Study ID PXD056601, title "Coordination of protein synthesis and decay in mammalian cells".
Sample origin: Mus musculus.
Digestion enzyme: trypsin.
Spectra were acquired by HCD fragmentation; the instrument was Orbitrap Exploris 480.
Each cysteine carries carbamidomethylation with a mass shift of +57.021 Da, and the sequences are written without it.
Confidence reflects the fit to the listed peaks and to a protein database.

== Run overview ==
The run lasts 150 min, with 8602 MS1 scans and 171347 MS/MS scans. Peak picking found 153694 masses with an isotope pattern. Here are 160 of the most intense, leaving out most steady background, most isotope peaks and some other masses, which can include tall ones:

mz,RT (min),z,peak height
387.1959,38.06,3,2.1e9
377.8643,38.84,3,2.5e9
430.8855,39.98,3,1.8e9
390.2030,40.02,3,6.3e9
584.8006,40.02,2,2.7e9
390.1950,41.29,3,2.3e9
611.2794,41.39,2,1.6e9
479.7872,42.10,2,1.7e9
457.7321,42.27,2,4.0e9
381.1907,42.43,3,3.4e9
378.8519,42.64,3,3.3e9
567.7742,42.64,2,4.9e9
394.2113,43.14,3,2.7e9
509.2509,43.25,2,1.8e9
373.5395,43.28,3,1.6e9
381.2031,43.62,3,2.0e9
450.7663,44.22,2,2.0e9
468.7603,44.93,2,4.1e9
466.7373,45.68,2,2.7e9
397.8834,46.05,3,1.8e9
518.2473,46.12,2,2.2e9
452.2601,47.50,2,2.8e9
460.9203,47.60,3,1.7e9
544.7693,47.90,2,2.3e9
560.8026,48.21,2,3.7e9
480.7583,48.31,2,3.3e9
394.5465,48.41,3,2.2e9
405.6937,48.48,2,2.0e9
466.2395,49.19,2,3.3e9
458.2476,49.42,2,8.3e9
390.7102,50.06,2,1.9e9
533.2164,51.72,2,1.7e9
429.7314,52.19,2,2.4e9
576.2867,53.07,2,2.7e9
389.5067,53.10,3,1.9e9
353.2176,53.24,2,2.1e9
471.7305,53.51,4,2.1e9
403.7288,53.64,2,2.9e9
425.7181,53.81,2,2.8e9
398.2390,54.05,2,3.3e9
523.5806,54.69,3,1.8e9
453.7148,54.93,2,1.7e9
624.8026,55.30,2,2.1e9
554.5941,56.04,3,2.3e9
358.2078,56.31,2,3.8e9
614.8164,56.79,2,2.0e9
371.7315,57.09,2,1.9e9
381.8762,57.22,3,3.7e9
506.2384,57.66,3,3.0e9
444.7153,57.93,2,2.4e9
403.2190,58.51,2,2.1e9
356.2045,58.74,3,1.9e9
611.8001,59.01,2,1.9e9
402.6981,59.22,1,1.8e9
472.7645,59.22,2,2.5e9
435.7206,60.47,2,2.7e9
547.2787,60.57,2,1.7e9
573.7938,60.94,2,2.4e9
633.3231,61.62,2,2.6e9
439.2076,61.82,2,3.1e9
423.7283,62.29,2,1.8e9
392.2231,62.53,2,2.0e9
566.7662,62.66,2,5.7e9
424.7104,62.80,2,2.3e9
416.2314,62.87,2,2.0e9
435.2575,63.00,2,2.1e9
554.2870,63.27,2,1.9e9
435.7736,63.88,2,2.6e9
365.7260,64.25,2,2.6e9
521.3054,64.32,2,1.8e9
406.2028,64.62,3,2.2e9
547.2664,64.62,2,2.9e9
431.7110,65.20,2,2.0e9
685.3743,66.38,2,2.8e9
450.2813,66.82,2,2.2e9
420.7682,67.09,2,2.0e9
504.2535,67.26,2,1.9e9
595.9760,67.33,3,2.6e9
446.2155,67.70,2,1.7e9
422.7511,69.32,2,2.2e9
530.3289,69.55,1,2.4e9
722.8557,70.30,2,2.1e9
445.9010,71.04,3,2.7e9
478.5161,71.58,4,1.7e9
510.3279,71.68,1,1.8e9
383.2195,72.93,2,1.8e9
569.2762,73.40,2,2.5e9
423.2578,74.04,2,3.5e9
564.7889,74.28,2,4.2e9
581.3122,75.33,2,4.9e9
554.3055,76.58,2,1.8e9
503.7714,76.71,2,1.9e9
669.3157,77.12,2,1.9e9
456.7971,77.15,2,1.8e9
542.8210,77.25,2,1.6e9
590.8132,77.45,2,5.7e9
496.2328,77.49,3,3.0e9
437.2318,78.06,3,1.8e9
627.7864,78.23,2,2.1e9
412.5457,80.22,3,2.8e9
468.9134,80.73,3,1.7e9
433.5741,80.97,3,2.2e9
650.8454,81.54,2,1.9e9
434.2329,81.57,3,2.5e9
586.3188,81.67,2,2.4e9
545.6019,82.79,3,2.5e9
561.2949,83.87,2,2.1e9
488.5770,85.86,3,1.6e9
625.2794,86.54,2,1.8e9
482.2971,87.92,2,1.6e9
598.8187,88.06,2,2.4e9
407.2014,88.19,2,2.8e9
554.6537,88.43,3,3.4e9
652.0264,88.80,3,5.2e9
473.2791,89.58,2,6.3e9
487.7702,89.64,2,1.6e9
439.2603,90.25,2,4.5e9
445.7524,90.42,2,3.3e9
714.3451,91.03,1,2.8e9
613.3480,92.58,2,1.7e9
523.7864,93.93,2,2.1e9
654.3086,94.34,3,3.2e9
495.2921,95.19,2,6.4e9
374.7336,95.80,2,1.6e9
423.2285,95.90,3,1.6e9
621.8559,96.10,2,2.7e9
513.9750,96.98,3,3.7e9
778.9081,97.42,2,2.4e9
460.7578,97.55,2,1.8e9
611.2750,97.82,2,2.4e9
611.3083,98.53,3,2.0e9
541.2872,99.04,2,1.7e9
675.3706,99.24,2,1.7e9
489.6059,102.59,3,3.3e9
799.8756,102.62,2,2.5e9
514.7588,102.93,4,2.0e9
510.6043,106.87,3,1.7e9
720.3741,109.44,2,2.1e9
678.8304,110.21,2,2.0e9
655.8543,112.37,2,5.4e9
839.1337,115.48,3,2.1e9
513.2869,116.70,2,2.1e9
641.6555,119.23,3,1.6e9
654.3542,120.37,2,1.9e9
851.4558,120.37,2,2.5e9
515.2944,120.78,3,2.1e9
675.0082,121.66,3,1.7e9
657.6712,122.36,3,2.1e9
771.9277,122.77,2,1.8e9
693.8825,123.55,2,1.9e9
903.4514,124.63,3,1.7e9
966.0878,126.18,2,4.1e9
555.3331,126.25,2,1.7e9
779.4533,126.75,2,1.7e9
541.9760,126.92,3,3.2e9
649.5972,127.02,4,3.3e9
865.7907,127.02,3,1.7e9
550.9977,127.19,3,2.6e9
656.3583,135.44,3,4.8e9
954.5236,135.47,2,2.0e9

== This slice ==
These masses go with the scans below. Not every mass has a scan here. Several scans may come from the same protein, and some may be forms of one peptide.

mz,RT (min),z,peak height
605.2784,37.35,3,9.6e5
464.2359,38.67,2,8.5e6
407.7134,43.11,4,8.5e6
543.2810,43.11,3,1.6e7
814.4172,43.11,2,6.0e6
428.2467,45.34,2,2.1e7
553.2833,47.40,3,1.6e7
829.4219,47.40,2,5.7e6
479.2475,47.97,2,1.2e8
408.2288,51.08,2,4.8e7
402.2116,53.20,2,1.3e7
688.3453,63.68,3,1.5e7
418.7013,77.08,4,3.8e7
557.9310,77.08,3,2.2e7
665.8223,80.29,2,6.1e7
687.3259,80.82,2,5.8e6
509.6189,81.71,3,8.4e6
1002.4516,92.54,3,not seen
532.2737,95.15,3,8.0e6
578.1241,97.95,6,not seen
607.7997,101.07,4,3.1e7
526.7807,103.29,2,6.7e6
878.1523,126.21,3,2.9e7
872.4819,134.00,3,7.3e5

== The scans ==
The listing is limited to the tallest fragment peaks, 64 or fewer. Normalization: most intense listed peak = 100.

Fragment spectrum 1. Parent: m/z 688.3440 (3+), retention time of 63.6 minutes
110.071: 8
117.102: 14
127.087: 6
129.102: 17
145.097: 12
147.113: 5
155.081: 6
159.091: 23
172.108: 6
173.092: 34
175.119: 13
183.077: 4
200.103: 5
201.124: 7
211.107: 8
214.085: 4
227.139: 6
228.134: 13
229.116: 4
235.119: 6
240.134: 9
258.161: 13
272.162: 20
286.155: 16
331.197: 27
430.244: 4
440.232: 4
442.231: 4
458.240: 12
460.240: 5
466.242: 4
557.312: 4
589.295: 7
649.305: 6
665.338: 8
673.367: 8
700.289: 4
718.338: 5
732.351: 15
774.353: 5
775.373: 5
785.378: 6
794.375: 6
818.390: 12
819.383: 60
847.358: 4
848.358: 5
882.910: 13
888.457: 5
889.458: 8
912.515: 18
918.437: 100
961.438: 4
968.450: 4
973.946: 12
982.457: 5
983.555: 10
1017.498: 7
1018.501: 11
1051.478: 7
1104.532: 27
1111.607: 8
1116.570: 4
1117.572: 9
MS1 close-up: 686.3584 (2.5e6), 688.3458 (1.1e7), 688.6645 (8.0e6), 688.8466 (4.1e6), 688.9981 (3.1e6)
Ranking: {"QASGSSAEPHQAPLLSTEPR": "fairly high"}
Protein: LIM domain only 7 (Lmo7, A0AAQ4VMW3)
Fragment ions:
m/z 110.071: immonium H
m/z 172.108: a2
m/z 175.119: y1
m/z 183.077: b2-NH3
m/z 200.103: b2
m/z 589.295: y5
m/z 673.367: y12^2+
m/z 700.289: b8-H2O
m/z 912.515: y8
m/z 983.555: y9
m/z 1111.607: y10

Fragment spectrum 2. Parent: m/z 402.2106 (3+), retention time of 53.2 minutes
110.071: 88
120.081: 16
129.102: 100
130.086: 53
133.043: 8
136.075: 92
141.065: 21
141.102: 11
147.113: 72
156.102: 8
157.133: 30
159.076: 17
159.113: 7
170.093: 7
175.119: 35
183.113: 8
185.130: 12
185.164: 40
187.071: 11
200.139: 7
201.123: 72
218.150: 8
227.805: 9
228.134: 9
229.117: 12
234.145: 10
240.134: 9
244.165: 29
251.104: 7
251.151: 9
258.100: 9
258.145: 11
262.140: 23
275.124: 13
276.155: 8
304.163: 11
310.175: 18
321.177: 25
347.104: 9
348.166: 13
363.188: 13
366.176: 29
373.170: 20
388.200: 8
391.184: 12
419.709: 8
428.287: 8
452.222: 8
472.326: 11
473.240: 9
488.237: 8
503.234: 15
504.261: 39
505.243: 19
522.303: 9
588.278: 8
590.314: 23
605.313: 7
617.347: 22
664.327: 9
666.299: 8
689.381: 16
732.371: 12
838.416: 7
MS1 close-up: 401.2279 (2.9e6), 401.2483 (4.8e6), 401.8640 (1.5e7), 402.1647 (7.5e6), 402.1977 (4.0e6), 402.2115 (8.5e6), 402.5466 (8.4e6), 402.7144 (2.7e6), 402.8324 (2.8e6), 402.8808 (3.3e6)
Ranking: unidentified

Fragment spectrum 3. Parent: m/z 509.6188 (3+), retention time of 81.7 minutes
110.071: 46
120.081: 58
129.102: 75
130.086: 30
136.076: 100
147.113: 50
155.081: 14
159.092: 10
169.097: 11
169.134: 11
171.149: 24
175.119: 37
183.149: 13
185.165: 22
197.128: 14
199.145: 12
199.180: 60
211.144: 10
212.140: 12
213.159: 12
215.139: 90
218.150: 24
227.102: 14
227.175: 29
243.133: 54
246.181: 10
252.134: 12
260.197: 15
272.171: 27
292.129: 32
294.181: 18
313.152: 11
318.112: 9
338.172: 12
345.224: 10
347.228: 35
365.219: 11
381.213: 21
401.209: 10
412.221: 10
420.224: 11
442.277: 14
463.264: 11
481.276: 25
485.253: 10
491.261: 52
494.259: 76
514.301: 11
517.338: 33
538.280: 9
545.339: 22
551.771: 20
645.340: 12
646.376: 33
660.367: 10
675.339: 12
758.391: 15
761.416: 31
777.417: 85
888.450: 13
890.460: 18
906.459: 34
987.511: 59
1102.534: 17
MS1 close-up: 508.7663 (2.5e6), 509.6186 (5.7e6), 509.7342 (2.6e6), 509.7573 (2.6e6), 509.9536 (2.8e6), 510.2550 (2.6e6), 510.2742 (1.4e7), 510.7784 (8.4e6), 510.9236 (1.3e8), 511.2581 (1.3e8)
Ranking: {"LLVVDPETDERLK": "high"}
Protein: Na(+)/H(+) exchange regulatory cofactor NHE-RF1 (Nherf1, P70441)
Fragment ions:
m/z 129.102: y1-H2O
m/z 130.086: y1-NH3
m/z 147.113: y1
m/z 199.180: a2
m/z 227.175: b2
m/z 260.197: y2
m/z 381.213: y6^2+
m/z 401.209: y10^3+
m/z 485.253: y8-H2O^2+
m/z 494.259: y8^2+
m/z 545.339: y4
m/z 551.771: y9^2+
m/z 660.367: y5
m/z 761.416: y6
m/z 890.460: y7
m/z 987.511: y8
m/z 1102.534: y9
Another precursor seems to contribute: LEMEGITVK/2 at m/z 510.27, with b2 243.133, y2 246.181, y3 347.228, y5 517.338, y6 646.376, y7 777.417, y8 906.459

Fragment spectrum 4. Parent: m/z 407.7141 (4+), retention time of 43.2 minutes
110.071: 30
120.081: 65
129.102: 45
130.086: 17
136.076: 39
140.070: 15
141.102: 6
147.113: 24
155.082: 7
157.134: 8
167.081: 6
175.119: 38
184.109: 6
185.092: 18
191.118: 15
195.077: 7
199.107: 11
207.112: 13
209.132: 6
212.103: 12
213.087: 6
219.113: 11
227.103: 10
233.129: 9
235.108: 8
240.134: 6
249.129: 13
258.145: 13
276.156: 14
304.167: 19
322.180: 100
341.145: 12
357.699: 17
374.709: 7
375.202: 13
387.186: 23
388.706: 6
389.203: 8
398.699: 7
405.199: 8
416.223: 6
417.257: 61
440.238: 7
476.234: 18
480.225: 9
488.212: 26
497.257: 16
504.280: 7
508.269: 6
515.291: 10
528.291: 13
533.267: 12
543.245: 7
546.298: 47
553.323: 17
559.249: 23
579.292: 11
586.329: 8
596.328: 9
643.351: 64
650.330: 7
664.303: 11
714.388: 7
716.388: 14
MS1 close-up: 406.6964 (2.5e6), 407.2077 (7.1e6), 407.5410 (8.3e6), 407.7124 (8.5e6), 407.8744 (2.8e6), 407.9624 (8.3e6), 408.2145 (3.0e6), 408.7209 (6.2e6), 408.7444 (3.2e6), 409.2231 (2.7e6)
Ranking: {"QASKEHLLGSTAEEK": "fairly high"}
Protein: Eukaryotic translation elongation factor 1 epsilon-1 (Eef1e1, Q9D1M4)
Fragment ions:
m/z 110.071: immonium H
m/z 129.102: y1-H2O
m/z 130.086: y1-NH3
m/z 147.113: y1
m/z 258.145: y2-H2O
m/z 276.156: y2
m/z 322.180: b9^3+
m/z 387.186: y3-H2O
m/z 388.706: b7-H2O^2+
m/z 389.203: b7-NH3^2+
m/z 405.199: y3
m/z 476.234: y4

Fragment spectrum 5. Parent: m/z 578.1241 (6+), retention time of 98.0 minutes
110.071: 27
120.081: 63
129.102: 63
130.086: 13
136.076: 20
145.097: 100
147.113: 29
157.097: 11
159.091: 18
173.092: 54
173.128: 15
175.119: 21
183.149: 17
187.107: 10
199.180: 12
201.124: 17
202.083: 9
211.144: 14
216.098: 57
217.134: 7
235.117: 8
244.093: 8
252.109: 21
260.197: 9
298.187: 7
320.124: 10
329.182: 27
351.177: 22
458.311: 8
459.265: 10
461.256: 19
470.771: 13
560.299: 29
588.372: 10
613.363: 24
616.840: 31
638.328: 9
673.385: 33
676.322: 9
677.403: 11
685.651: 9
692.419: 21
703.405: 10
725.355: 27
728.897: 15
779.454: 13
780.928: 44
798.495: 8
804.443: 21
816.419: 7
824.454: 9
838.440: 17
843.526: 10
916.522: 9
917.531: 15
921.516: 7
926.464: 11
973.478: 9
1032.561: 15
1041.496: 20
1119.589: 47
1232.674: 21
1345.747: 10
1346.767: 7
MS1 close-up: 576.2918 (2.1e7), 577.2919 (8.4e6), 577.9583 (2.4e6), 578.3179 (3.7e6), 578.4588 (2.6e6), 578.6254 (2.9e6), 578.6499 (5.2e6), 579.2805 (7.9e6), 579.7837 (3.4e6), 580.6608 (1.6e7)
Ranking: {"NHVMEGDWDKAENDLNELKPLVHSPHAIVR": "fairly high"}
Protein: a variant or close relative of WD repeat-containing protein 26 (Wdr26, Q8C6G8)
Fragment ions:
m/z 110.071: immonium H
m/z 159.091: immonium W
m/z 175.119: y1
m/z 252.109: b2
m/z 298.187: y5^2+
m/z 351.177: b3
m/z 458.311: y4
m/z 613.363: y11^2+
m/z 677.403: y12^2+
m/z 692.419: y6
m/z 779.454: y7
m/z 916.522: y8
Another precursor seems to contribute: TASQLLSDLTDKEALK/3 at m/z 578.31, with y1 147.113, b2 173.092, y2 260.197, y5 588.372, y7 804.443, y8 917.531, y9 1032.561, y10 1119.589, y11 1232.674, y12 1345.747

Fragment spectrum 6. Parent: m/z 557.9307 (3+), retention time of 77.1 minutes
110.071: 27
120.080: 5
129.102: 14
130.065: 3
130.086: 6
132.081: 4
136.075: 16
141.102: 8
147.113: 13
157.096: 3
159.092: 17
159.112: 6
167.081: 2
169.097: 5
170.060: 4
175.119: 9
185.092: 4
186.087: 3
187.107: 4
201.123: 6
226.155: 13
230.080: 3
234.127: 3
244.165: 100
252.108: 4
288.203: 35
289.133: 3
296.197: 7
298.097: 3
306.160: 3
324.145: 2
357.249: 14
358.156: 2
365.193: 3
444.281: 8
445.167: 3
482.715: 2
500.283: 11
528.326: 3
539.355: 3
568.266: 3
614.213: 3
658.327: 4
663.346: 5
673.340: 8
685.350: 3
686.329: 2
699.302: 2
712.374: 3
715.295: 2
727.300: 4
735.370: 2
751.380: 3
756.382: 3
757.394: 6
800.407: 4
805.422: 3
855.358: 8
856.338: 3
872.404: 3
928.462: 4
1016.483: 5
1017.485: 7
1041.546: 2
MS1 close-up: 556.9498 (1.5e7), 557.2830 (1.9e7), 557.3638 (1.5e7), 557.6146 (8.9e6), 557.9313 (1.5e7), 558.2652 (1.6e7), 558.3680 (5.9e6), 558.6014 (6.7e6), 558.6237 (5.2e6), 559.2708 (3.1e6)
Ranking: {"WFCHIQHYPDIR": "high"}
Protein: Eukaryotic translation elongation factor 1 epsilon-1 (Eef1e1, Q9D1M4)
Fragment ions:
m/z 110.071: immonium H
m/z 120.080: immonium F
m/z 136.075: immonium Y
m/z 159.092: immonium W
m/z 175.119: y1
m/z 288.203: y2
m/z 306.160: a2
m/z 445.167: FCH internal
m/z 500.283: y4
m/z 663.346: y5
m/z 800.407: y6
m/z 855.358: b6-NH3
m/z 928.462: y7
m/z 1041.546: y8

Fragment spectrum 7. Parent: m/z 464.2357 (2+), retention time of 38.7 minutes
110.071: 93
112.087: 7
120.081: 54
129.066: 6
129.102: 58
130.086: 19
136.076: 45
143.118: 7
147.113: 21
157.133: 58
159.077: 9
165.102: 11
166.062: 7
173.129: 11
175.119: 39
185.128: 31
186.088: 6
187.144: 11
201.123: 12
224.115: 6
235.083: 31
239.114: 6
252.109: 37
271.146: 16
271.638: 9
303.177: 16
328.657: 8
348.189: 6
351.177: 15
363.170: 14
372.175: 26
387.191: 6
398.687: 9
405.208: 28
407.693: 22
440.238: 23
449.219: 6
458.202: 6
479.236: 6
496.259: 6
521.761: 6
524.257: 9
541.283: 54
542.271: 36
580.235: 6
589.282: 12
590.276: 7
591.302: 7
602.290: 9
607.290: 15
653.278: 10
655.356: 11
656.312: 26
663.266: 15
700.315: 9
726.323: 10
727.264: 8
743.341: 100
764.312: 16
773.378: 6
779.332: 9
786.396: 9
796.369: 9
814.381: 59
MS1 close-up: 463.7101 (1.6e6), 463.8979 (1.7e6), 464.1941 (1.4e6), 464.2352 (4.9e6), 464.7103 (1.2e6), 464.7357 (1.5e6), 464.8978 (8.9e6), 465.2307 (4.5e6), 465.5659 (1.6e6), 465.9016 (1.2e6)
Ranking: {"LASDTHQR": "high"}
Protein: WD repeat-containing protein 26 (Wdr26, Q8C6G8)
Fragment ions:
m/z 110.071: immonium H
m/z 112.087: immonium R-NH3
m/z 157.133: a2
m/z 159.077: AS internal
m/z 175.119: y1
m/z 185.128: b2
m/z 239.114: TH internal
m/z 271.146: y4^2+
m/z 303.177: y2
m/z 328.657: y5^2+
m/z 363.170: y6-H2O^2+
m/z 372.175: y6^2+
m/z 387.191: b4
m/z 398.687: y7-H2O^2+
m/z 407.693: y7^2+
m/z 440.238: y3
m/z 524.257: y4-NH3
m/z 541.283: y4
m/z 656.312: y5
m/z 726.323: y6-NH3
m/z 743.341: y6
m/z 796.369: y7-H2O
m/z 814.381: y7

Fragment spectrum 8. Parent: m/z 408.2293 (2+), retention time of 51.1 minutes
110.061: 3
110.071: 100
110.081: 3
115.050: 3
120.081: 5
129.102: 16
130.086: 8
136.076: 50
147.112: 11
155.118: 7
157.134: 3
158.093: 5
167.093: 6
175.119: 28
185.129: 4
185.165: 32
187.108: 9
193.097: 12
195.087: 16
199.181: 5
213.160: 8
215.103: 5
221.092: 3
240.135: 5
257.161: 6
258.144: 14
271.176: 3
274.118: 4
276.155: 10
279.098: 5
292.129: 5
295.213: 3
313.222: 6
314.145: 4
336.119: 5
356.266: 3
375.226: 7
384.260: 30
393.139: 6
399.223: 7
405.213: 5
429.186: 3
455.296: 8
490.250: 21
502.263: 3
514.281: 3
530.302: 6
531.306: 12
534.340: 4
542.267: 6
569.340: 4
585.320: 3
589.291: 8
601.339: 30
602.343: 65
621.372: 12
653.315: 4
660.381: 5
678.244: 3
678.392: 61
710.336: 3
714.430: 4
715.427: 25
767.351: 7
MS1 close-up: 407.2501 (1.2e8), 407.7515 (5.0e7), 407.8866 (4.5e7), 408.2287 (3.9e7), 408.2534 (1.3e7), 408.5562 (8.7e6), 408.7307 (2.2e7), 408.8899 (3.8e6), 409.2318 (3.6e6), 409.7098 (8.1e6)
Ranking: {"HGSFLVR": "high"}
Protein: Tyrosine-protein phosphatase non-receptor type 11 (Ptpn11, P35235)
Fragment ions:
m/z 110.071: immonium H
m/z 120.081: immonium F
m/z 158.093: y1-NH3
m/z 167.093: a2
m/z 175.119: y1
m/z 195.087: b2
m/z 257.161: y2-NH3
m/z 274.118: GSF-H2O internal
m/z 292.129: GSF internal
m/z 399.223: prec-H2O^2+
m/z 405.213: GSFL internal
m/z 429.186: b4
m/z 534.340: y4
m/z 542.267: b5
m/z 621.372: y5
m/z 660.381: y6-H2O
m/z 678.392: y6
Another precursor seems to contribute: KALAAGGYDVEK/3 at m/z 407.89, with y1 147.112, y2 276.155, b3 313.222, y3 375.226, b4 384.260, b5 455.296, y4 490.250, b7 569.340, y5 653.315, y6 710.336, y7 767.351

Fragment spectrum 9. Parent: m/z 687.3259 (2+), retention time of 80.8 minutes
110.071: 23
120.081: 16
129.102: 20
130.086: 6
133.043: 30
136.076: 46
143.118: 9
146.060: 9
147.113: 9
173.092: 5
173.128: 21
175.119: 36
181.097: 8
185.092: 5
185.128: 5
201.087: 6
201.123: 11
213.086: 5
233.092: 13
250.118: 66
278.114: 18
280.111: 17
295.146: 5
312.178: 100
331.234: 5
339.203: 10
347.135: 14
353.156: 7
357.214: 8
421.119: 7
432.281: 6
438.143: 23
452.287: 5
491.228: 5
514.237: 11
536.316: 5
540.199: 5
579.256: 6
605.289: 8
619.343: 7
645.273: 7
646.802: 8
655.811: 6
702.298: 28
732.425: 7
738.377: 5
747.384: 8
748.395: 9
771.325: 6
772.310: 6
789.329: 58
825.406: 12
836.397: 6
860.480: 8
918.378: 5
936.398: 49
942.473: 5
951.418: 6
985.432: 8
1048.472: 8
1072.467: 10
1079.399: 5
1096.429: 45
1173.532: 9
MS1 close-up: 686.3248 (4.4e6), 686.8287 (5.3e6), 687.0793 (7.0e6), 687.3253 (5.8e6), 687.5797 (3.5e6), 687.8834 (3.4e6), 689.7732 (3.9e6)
Ranking: {"SLTSCSSDFTLR": "fairly high"}
Protein: LIM domain only 7 (Lmo7, A0AAQ4VMW3)
Fragment ions:
m/z 120.081: immonium F
m/z 133.043: immonium C(cam)
m/z 173.128: a2
m/z 175.119: y1
m/z 201.123: b2
m/z 536.316: y4
m/z 738.377: y6
m/z 825.406: y7
m/z 985.432: y8
m/z 1072.467: y9
m/z 1173.532: y10

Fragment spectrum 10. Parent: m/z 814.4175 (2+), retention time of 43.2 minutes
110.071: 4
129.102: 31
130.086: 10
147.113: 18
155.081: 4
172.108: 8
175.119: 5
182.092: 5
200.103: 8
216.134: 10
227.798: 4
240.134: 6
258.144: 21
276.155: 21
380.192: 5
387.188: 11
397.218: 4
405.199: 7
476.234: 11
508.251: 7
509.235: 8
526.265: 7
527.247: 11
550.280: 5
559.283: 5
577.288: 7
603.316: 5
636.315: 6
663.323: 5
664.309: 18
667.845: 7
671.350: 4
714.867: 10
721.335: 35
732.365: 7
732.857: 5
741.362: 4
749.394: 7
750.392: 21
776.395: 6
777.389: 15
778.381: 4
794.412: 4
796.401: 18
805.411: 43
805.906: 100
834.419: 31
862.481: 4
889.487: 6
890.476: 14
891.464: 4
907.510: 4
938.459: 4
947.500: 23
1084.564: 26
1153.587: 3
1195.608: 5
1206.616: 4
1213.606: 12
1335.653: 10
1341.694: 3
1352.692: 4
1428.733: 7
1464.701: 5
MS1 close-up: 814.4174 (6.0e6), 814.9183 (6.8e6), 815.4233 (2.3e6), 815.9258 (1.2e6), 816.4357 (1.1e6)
Same neutral mass as scan 4, in a different charge state and at about the same time. The peaks in common include that scan's y1, y2, y3 and y4.
Ranking: {"QASKEHLLGSTAEEK": "high"}
Protein: Eukaryotic translation elongation factor 1 epsilon-1 (Eef1e1, Q9D1M4)
Fragment ions:
m/z 110.071: immonium H
m/z 129.102: y1-H2O
m/z 130.086: y1-NH3
m/z 147.113: y1
m/z 172.108: a2
m/z 182.092: b2-H2O
m/z 200.103: b2
m/z 216.134: SK internal
m/z 258.144: y2-H2O
m/z 276.155: y2
m/z 380.192: EHL internal
m/z 387.188: y3-H2O
m/z 397.218: b4-H2O
m/z 405.199: y3
m/z 476.234: y4
m/z 526.265: b5-H2O
m/z 527.247: b5-NH3
m/z 577.288: y5
m/z 603.316: b12-H2O^2+
m/z 663.323: b6-H2O
m/z 664.309: y6
m/z 667.845: b13-H2O^2+
m/z 671.350: y12^2+
m/z 714.867: y13^2+
m/z 721.335: y7
m/z 732.365: b14-H2O^2+
m/z 732.857: b14-NH3^2+
m/z 741.362: b14^2+
m/z 750.392: y14^2+
m/z 776.395: b7-H2O
m/z 777.389: b7-NH3
m/z 794.412: b7
m/z 805.411: prec-H2O^2+
m/z 805.906: prec-NH3^2+
m/z 834.419: y8
m/z 889.487: b8-H2O
m/z 890.476: b8-NH3
m/z 907.510: b8
m/z 947.500: y9
m/z 1084.564: y10
m/z 1195.608: y11-H2O
m/z 1206.616: b12-NH3
m/z 1213.606: y11
m/z 1335.653: b13-NH3
m/z 1341.694: y12
m/z 1352.692: b13
m/z 1428.733: y13
m/z 1464.701: b14-NH3

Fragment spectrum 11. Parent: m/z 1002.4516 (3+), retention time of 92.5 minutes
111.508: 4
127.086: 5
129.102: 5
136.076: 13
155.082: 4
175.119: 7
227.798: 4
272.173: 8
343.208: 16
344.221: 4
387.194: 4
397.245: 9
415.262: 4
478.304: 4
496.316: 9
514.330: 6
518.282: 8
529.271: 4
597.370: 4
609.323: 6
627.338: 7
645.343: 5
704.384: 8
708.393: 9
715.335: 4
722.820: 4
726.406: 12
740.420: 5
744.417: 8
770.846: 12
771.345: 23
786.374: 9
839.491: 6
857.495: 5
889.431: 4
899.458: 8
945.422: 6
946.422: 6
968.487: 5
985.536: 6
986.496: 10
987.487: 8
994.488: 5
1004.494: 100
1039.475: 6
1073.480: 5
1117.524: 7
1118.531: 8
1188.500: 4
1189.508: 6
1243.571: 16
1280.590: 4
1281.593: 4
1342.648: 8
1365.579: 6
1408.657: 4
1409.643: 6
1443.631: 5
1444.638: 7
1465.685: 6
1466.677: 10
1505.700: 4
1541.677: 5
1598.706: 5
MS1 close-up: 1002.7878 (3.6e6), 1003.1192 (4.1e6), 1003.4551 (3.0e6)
Ranking: {"NRDDTLALSMYQGPPSADQGNNMADAPR": "high"}
Protein: Fmr1 neighbor protein (Fmr1nb, Q80ZA7)
Fragment ions:
m/z 136.076: immonium Y
m/z 175.119: y1
m/z 272.173: y2
m/z 343.208: y3
m/z 529.271: y5
m/z 715.335: b6
m/z 770.846: y15^2+
m/z 786.374: b7
m/z 899.458: b8
m/z 945.422: y9
m/z 946.422: y9 isotope
m/z 968.487: b9-H2O
m/z 986.496: b9
m/z 1073.480: y10
m/z 1117.524: b10
m/z 1118.531: b10 isotope
m/z 1188.500: y11
m/z 1189.508: y11 isotope
m/z 1280.590: b11
m/z 1281.593: b11 isotope
m/z 1408.657: b12
m/z 1443.631: y14
m/z 1444.638: y14 isotope
m/z 1465.685: b13
m/z 1466.677: b13 isotope

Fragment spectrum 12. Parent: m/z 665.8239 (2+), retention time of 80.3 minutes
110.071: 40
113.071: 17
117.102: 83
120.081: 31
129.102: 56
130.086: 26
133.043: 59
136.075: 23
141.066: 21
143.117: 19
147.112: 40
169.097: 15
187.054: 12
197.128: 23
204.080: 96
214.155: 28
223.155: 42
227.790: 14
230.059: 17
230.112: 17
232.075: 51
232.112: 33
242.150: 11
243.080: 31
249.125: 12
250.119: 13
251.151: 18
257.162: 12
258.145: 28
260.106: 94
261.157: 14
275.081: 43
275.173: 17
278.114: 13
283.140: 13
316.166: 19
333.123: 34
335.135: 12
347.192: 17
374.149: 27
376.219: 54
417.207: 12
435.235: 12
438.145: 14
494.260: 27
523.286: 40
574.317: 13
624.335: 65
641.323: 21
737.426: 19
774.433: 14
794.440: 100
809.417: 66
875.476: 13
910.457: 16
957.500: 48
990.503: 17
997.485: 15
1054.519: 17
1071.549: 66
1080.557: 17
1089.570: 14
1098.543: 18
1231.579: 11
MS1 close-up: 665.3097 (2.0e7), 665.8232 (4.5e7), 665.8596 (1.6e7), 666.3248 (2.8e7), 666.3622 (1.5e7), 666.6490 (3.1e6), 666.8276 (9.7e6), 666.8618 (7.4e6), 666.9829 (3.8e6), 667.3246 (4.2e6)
Ranking: {"VCNYGLTFTQK": "high"}
Protein: Non-selective voltage-gated ion channel VDAC3 (Vdac3, Q60931)
Fragment ions:
m/z 120.081: immonium F
m/z 129.102: y1-H2O
m/z 130.086: y1-NH3
m/z 133.043: immonium C(cam)
m/z 136.075: immonium Y
m/z 147.112: y1
m/z 232.112: a2
m/z 257.162: y2-H2O
m/z 258.145: y2-NH3
m/z 260.106: b2
m/z 275.173: y2
m/z 335.135: NYG internal
m/z 374.149: b3
m/z 376.219: y3
m/z 438.145: CNY internal
m/z 523.286: y4
m/z 624.335: y5
m/z 737.426: y6
m/z 794.440: y7
m/z 957.500: y8
m/z 1054.519: y9-NH3
m/z 1071.549: y9
m/z 1231.579: y10
Another precursor seems to contribute: CATSTPAFFAEK/2 at m/z 665.31, with b2 232.075, b3 333.123, y3 347.192, y4 494.260, y7 809.417, y10 1098.543

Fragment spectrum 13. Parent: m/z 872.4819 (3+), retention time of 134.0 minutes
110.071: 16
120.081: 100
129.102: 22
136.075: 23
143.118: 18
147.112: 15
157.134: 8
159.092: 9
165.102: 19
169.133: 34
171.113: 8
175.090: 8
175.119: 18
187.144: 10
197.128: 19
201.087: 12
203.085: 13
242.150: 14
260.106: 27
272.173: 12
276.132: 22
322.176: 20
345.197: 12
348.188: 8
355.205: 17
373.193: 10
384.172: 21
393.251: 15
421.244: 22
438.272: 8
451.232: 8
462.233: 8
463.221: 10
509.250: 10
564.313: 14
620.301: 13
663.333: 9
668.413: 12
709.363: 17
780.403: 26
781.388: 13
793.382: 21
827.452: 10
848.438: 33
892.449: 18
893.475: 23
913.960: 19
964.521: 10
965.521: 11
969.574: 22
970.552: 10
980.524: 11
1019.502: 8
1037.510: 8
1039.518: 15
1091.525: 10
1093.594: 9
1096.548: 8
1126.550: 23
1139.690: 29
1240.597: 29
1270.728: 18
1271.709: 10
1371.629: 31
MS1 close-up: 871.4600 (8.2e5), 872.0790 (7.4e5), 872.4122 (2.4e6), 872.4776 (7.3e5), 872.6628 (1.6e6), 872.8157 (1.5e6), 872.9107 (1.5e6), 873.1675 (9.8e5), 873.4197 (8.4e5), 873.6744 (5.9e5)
Ranking: {"(-17.03)-QIPVLQTNNGPSLMGLSTIATHLVK": "fairly high"}
Protein: Eukaryotic translation elongation factor 1 epsilon-1 (Eef1e1, Q9D1M4)
Fragment ions:
m/z 110.071: immonium H
m/z 129.102: y1-H2O
m/z 147.112: y1
m/z 197.128: a2
m/z 322.176: b3
m/z 393.251: a4
m/z 421.244: b4
m/z 668.413: y6
m/z 969.574: y9
m/z 1139.690: y11
m/z 1270.728: y12

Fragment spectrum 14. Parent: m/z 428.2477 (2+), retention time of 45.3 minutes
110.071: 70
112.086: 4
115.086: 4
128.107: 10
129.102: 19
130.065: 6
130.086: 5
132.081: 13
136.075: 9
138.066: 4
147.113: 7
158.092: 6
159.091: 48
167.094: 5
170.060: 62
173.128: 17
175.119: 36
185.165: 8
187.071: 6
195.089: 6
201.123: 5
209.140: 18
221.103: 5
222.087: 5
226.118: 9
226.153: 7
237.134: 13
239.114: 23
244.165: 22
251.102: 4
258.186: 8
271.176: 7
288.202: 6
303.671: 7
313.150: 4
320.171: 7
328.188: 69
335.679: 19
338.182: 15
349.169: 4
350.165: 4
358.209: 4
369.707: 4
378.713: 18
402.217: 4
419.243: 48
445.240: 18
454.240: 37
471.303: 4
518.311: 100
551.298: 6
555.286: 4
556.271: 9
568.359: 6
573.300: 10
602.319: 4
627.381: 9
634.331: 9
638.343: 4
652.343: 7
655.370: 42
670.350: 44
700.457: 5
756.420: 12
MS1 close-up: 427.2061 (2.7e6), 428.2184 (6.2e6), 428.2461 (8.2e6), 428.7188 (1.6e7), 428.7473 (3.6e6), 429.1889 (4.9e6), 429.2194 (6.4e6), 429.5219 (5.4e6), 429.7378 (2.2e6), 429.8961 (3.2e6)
Ranking: {"VTHVMIR": "high"}
Protein: Tyrosine-protein phosphatase non-receptor type 11 (Ptpn11, P35235)
Fragment ions:
m/z 110.071: immonium H
m/z 112.086: immonium R-NH3
m/z 158.092: y1-NH3
m/z 173.128: a2
m/z 175.119: y1
m/z 201.123: b2
m/z 209.140: HV-CO internal
m/z 221.103: TH-H2O internal
m/z 237.134: HV internal
m/z 239.114: TH internal
m/z 271.176: y2-NH3
m/z 288.202: y2
m/z 320.171: b3-H2O
m/z 328.188: y5^2+
m/z 338.182: b3
m/z 369.707: y6-H2O^2+
m/z 378.713: y6^2+
m/z 402.217: y3-NH3
m/z 419.243: y3
m/z 518.311: y4
m/z 638.343: y5-NH3
m/z 655.370: y5
m/z 756.420: y6

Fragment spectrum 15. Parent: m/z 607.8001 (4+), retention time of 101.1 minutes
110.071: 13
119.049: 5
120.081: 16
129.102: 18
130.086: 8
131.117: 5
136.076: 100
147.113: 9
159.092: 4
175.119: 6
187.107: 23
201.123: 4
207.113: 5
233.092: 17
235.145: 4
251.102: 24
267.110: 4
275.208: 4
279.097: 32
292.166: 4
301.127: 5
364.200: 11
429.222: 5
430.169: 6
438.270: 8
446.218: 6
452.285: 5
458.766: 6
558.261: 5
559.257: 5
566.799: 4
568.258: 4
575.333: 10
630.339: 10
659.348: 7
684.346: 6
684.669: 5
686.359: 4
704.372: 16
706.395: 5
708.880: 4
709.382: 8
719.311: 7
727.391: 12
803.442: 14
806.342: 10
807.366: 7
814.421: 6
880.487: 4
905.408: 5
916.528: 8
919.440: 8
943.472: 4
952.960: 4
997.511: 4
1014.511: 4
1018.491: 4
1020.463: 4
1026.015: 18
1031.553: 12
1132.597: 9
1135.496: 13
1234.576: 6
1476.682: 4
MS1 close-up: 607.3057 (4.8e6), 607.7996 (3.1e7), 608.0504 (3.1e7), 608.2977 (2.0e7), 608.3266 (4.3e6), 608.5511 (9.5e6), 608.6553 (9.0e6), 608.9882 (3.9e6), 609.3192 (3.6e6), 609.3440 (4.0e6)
Ranking: {"YDVGGGERFDSLTDLVEHYKK": "high"}
Protein: Tyrosine-protein phosphatase non-receptor type 11 (Ptpn11, P35235)
Fragment ions:
m/z 110.071: immonium H
m/z 120.081: immonium F
m/z 129.102: y1-H2O
m/z 130.086: y1-NH3
m/z 136.076: immonium Y
m/z 147.113: y1
m/z 201.123: SL internal
m/z 251.102: a2
m/z 267.110: EH internal
m/z 275.208: y2
m/z 279.097: b2
m/z 292.166: YK internal
m/z 301.127: HY internal
m/z 429.222: HYK internal
m/z 438.270: y3
m/z 458.766: y7^2+
m/z 566.799: y9^2+
m/z 575.333: y4
m/z 684.346: y18^3+
m/z 686.359: y5-H2O
m/z 704.372: y5
m/z 803.442: y6
m/z 916.528: y7
m/z 997.511: y17^2+
m/z 1026.015: y18^2+
m/z 1031.553: y8
m/z 1132.597: y9
Another precursor seems to contribute: LPGALPPYAESPPCVVR/3 at m/z 608.32, with y1 175.119, b5 452.285, y5 630.339, y6 727.391, y7 814.421, y8 943.472, y9 1014.511

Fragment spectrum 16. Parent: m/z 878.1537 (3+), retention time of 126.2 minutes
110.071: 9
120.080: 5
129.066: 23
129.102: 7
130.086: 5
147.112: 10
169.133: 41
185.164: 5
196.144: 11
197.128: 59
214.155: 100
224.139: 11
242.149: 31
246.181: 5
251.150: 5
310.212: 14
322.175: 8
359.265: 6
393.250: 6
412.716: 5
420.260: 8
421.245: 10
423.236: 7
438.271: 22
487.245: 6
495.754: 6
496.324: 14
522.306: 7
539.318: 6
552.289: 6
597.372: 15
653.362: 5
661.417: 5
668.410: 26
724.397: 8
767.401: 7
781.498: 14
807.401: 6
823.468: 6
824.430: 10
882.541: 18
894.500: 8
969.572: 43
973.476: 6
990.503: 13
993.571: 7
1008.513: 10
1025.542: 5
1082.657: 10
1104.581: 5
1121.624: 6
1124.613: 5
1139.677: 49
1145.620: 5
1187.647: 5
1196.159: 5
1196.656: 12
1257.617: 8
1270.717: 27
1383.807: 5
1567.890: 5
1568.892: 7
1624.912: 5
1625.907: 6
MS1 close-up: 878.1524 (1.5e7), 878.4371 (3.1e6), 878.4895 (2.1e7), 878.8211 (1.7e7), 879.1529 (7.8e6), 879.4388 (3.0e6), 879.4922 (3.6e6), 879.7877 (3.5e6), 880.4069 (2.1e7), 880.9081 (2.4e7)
Relative to scan 13, this peptide measures about 17.02 Da heavier. Shared peaks include scan 13's y1, y6, y9, y11 and y12. Moved by the same mass: that scan's b4 to 438.271.
Ranking: {"QIPVLQTNNGPSLMGLSTIATHLVK": "high"}
Protein: Eukaryotic translation elongation factor 1 epsilon-1 (Eef1e1, Q9D1M4)
Fragment ions:
m/z 110.071: immonium H
m/z 129.102: y1-H2O
m/z 130.086: y1-NH3
m/z 147.112: y1
m/z 169.133: PV-CO internal
m/z 197.128: PV internal
m/z 214.155: a2
m/z 224.139: b2-H2O
m/z 242.149: b2
m/z 246.181: y2
m/z 251.150: HL internal
m/z 310.212: IPV internal
m/z 322.175: b3-NH3
m/z 359.265: y3
m/z 420.260: b4-H2O
m/z 421.245: b4-NH3
m/z 423.236: IATH internal
m/z 438.271: b4
m/z 496.324: y4
m/z 539.318: PVLQT internal
m/z 597.372: y5
m/z 653.362: PVLQTN internal
m/z 668.410: y6
m/z 781.498: y7
m/z 882.541: y8
m/z 894.500: b8
m/z 969.572: y9
m/z 1082.657: y10
m/z 1139.677: y11
m/z 1187.647: y23-NH3^2+
m/z 1196.159: y23^2+
m/z 1196.656: y23^2+ isotope
m/z 1270.717: y12
m/z 1383.807: y13
m/z 1567.890: y15
m/z 1568.892: y15 isotope
m/z 1624.912: y16
m/z 1625.907: y16 isotope

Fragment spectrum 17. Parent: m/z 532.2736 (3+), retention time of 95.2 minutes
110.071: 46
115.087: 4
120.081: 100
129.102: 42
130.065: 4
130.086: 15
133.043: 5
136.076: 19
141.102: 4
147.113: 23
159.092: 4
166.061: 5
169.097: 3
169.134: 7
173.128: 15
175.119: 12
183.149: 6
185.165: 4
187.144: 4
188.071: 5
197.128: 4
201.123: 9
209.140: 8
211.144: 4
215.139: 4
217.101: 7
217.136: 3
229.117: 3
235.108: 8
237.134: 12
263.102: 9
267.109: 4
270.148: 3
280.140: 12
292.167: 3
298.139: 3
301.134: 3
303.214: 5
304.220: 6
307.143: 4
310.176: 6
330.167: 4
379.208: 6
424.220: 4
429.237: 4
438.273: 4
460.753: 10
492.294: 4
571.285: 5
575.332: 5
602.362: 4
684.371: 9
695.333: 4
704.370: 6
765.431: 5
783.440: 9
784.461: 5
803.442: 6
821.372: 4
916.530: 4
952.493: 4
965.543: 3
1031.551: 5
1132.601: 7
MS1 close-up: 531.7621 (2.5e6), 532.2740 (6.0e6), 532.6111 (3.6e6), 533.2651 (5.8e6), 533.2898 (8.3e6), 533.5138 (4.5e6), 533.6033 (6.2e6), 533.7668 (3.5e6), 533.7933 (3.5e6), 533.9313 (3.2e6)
Relative to scan 15, the neutral mass is about 833.37 Da lighter. Recurring here: scan 15's y1, y3, y4, y5, y6, y7, y8 and y9.
Ranking: {"FDSLTDLVEHYKK": "high"}
Protein: Tyrosine-protein phosphatase non-receptor type 11 (Ptpn11, P35235)
Fragment ions:
m/z 110.071: immonium H
m/z 120.081: immonium F
m/z 129.102: y1-H2O
m/z 130.086: y1-NH3
m/z 136.076: immonium Y
m/z 147.113: y1
m/z 173.128: SL-CO internal
m/z 187.144: LT-CO internal
m/z 197.128: LT-H2O internal
m/z 201.123: SL internal
m/z 215.139: LT internal
m/z 229.117: DL internal
m/z 235.108: a2
m/z 263.102: b2
m/z 267.109: EH internal
m/z 292.167: YK internal
m/z 330.167: LTD internal
m/z 429.237: TDLV internal
m/z 438.273: y3
m/z 575.332: y4
m/z 704.370: y5
m/z 803.442: y6
m/z 916.530: y7
m/z 1031.551: y8
m/z 1132.601: y9

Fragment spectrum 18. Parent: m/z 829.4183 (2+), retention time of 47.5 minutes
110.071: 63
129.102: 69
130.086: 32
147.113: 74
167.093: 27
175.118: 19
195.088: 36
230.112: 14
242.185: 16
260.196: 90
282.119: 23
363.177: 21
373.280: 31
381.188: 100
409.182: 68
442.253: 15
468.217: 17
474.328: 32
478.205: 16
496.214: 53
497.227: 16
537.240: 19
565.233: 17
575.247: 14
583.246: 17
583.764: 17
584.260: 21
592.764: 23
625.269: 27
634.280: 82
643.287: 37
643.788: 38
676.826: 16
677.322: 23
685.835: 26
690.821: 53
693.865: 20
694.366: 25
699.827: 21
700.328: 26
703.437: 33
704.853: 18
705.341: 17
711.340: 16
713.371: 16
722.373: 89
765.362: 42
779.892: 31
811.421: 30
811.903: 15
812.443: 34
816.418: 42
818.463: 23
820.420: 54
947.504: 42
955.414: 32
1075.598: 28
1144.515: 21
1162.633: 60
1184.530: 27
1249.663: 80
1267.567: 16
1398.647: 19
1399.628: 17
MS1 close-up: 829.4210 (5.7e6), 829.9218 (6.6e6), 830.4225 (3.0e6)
Ranking: {"VDGHSSKEDTQTLLK": "high"}
Protein: Eukaryotic translation elongation factor 1 epsilon-1 (Eef1e1, Q9D1M4)
Fragment ions:
m/z 110.071: immonium H
m/z 129.102: y1-H2O
m/z 130.086: y1-NH3
m/z 147.113: y1
m/z 167.093: GH-CO internal
m/z 195.088: GH internal
m/z 230.112: TQ internal
m/z 242.185: y2-H2O
m/z 260.196: y2
m/z 282.119: GHS internal
m/z 373.280: y3
m/z 381.188: a4
m/z 409.182: b4
m/z 468.217: a5
m/z 474.328: y4
m/z 478.205: b9^2+
m/z 496.214: b5
m/z 565.233: b6-H2O
m/z 583.246: b6
m/z 592.764: b11^2+
m/z 634.280: b12-H2O^2+
m/z 643.287: b12^2+
m/z 643.788: b12^2+ isotope
m/z 690.821: b13-H2O^2+
m/z 693.865: y12^2+
m/z 694.366: y12^2+ isotope
m/z 699.827: b13^2+
m/z 700.328: b13^2+ isotope
m/z 703.437: y6
m/z 711.340: b7
m/z 713.371: y13-H2O^2+
m/z 722.373: y13^2+
m/z 779.892: y14^2+
m/z 818.463: y7
m/z 820.420: prec-H2O^2+
m/z 947.504: y8
m/z 955.414: b9
m/z 1075.598: y9
m/z 1162.633: y10
m/z 1249.663: y11
m/z 1398.647: b13

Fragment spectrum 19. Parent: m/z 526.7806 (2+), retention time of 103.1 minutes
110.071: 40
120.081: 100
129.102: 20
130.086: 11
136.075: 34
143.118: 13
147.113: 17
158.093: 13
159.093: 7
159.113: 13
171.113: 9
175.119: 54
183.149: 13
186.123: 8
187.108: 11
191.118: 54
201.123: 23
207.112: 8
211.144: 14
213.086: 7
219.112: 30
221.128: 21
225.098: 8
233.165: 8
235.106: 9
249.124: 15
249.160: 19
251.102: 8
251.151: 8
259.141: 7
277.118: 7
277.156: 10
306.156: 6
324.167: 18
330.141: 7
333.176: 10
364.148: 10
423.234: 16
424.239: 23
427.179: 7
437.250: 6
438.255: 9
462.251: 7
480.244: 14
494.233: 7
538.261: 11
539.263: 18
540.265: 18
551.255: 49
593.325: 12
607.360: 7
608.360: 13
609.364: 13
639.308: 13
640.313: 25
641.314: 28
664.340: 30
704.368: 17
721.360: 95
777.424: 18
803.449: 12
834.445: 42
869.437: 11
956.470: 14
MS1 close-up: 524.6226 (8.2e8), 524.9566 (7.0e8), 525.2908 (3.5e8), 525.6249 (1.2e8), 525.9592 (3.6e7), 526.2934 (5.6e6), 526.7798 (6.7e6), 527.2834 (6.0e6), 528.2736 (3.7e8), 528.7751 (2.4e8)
Ranking: {"AFIGLGFGDR": "high"}
Protein: Adaptin ear-binding coat-associated protein 2 (Necap2, Q9D1J1)
Fragment ions:
m/z 120.081: immonium F
m/z 143.118: IG-CO internal
m/z 158.093: y1-NH3
m/z 171.113: IG internal
m/z 175.119: y1
m/z 191.118: a2
m/z 219.112: b2
m/z 330.141: y3-NH3
m/z 494.233: y4
m/z 551.255: y5
m/z 664.340: y6
m/z 721.360: y7
m/z 834.445: y8

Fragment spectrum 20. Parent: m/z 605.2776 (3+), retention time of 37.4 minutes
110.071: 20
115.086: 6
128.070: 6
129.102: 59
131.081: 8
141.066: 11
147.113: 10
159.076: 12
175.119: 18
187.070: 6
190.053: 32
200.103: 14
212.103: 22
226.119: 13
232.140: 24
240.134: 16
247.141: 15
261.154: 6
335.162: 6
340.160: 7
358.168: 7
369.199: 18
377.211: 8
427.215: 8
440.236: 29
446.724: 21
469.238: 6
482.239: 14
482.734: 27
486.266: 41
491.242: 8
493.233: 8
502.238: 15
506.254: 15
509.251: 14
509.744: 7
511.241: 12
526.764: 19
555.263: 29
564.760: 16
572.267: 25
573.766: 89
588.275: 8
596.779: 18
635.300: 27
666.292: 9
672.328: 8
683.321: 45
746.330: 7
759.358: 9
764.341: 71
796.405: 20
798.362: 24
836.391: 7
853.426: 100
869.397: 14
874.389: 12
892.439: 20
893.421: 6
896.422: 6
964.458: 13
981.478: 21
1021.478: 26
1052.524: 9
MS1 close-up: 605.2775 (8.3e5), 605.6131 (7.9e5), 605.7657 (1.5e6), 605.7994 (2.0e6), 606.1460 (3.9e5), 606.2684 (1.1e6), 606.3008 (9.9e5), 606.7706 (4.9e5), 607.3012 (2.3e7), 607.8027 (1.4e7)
Ranking: {"KAEQDPEAADSGEPQNK": "fairly high"}
Protein: Telomeric repeat-binding factor 2-interacting protein 1 (Terf2ip, Q91VL8)
Fragment ions:
m/z 129.102: y1-H2O
m/z 131.081: y2^2+
m/z 147.113: y1
m/z 261.154: y2
m/z 335.162: b6^2+
m/z 469.238: y4-NH3
m/z 486.266: y4
m/z 572.267: b5
m/z 672.328: y6
m/z 759.358: y7
m/z 798.362: b7
m/z 869.397: b8
m/z 874.389: y8
Another precursor seems to contribute: GTAQGLQDAHGR/2 at m/z 605.80, with b2 159.076, y1 175.119, y2 232.140, b4 358.168, y3 369.199, y4 440.236, y5 555.263, y6 683.321, y7 796.405, y8 853.426, y9 981.478, y10 1052.524

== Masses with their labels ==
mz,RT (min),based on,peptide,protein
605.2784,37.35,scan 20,KAEQDPEAADSGEPQNK,Terf2ip
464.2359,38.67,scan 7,LASDTHQR,Wdr26
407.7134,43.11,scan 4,QASKEHLLGSTAEEK,Eef1e1
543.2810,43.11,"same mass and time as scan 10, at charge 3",QASKEHLLGSTAEEK,Eef1e1
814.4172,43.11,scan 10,QASKEHLLGSTAEEK,Eef1e1
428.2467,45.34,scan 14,VTHVMIR,Ptpn11
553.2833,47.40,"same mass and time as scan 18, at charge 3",VDGHSSKEDTQTLLK,Eef1e1
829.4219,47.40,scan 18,VDGHSSKEDTQTLLK,Eef1e1
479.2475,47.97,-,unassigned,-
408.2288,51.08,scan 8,HGSFLVR,Ptpn11
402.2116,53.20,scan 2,unassigned,-
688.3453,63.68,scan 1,QASGSSAEPHQAPLLSTEPR,Lmo7
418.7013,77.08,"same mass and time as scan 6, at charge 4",WFCHIQHYPDIR,Eef1e1
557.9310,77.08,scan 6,WFCHIQHYPDIR,Eef1e1
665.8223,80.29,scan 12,VCNYGLTFTQK,Vdac3
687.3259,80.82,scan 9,SLTSCSSDFTLR,Lmo7
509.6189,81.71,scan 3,LLVVDPETDERLK,Nherf1
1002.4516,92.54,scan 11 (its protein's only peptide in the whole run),NRDDTLALSMYQGPPSADQGNNMADAPR,Fmr1nb (rests on one peptide)
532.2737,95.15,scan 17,FDSLTDLVEHYKK,Ptpn11
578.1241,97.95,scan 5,NHVMEGDWDKAENDLNELKPLVHSPHAIVR,a variant or close relative of Wdr26
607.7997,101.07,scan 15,YDVGGGERFDSLTDLVEHYKK,Ptpn11
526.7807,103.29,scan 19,AFIGLGFGDR,Necap2
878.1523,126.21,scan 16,QIPVLQTNNGPSLMGLSTIATHLVK,Eef1e1
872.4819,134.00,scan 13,(-17.03)-QIPVLQTNNGPSLMGLSTIATHLVK,Eef1e1

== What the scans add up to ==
- Scans 1 and 9: 2 peptides of LIM domain only 7 (Lmo7, A0AAQ4VMW3). These scans cover residues 205-216 and 829-848 of its 1713 residues.
- Scans 4, 6, 10, 13, 16 and 18: 4 peptides of Eukaryotic translation elongation factor 1 epsilon-1 (Eef1e1, Q9D1M4). These scans cover residues 29-68, 82-96 and 145-156 of its 174 residues.
- Scans 5 and 7: 2 peptides of WD repeat-containing protein 26 (Wdr26, Q8C6G8) or of its close relatives.
- Scans 8, 14, 15 and 17: 4 peptides of Tyrosine-protein phosphatase non-receptor type 11 (Ptpn11, P35235). These scans cover residues 132-138, 167-173 and 179-199 of its 593 residues.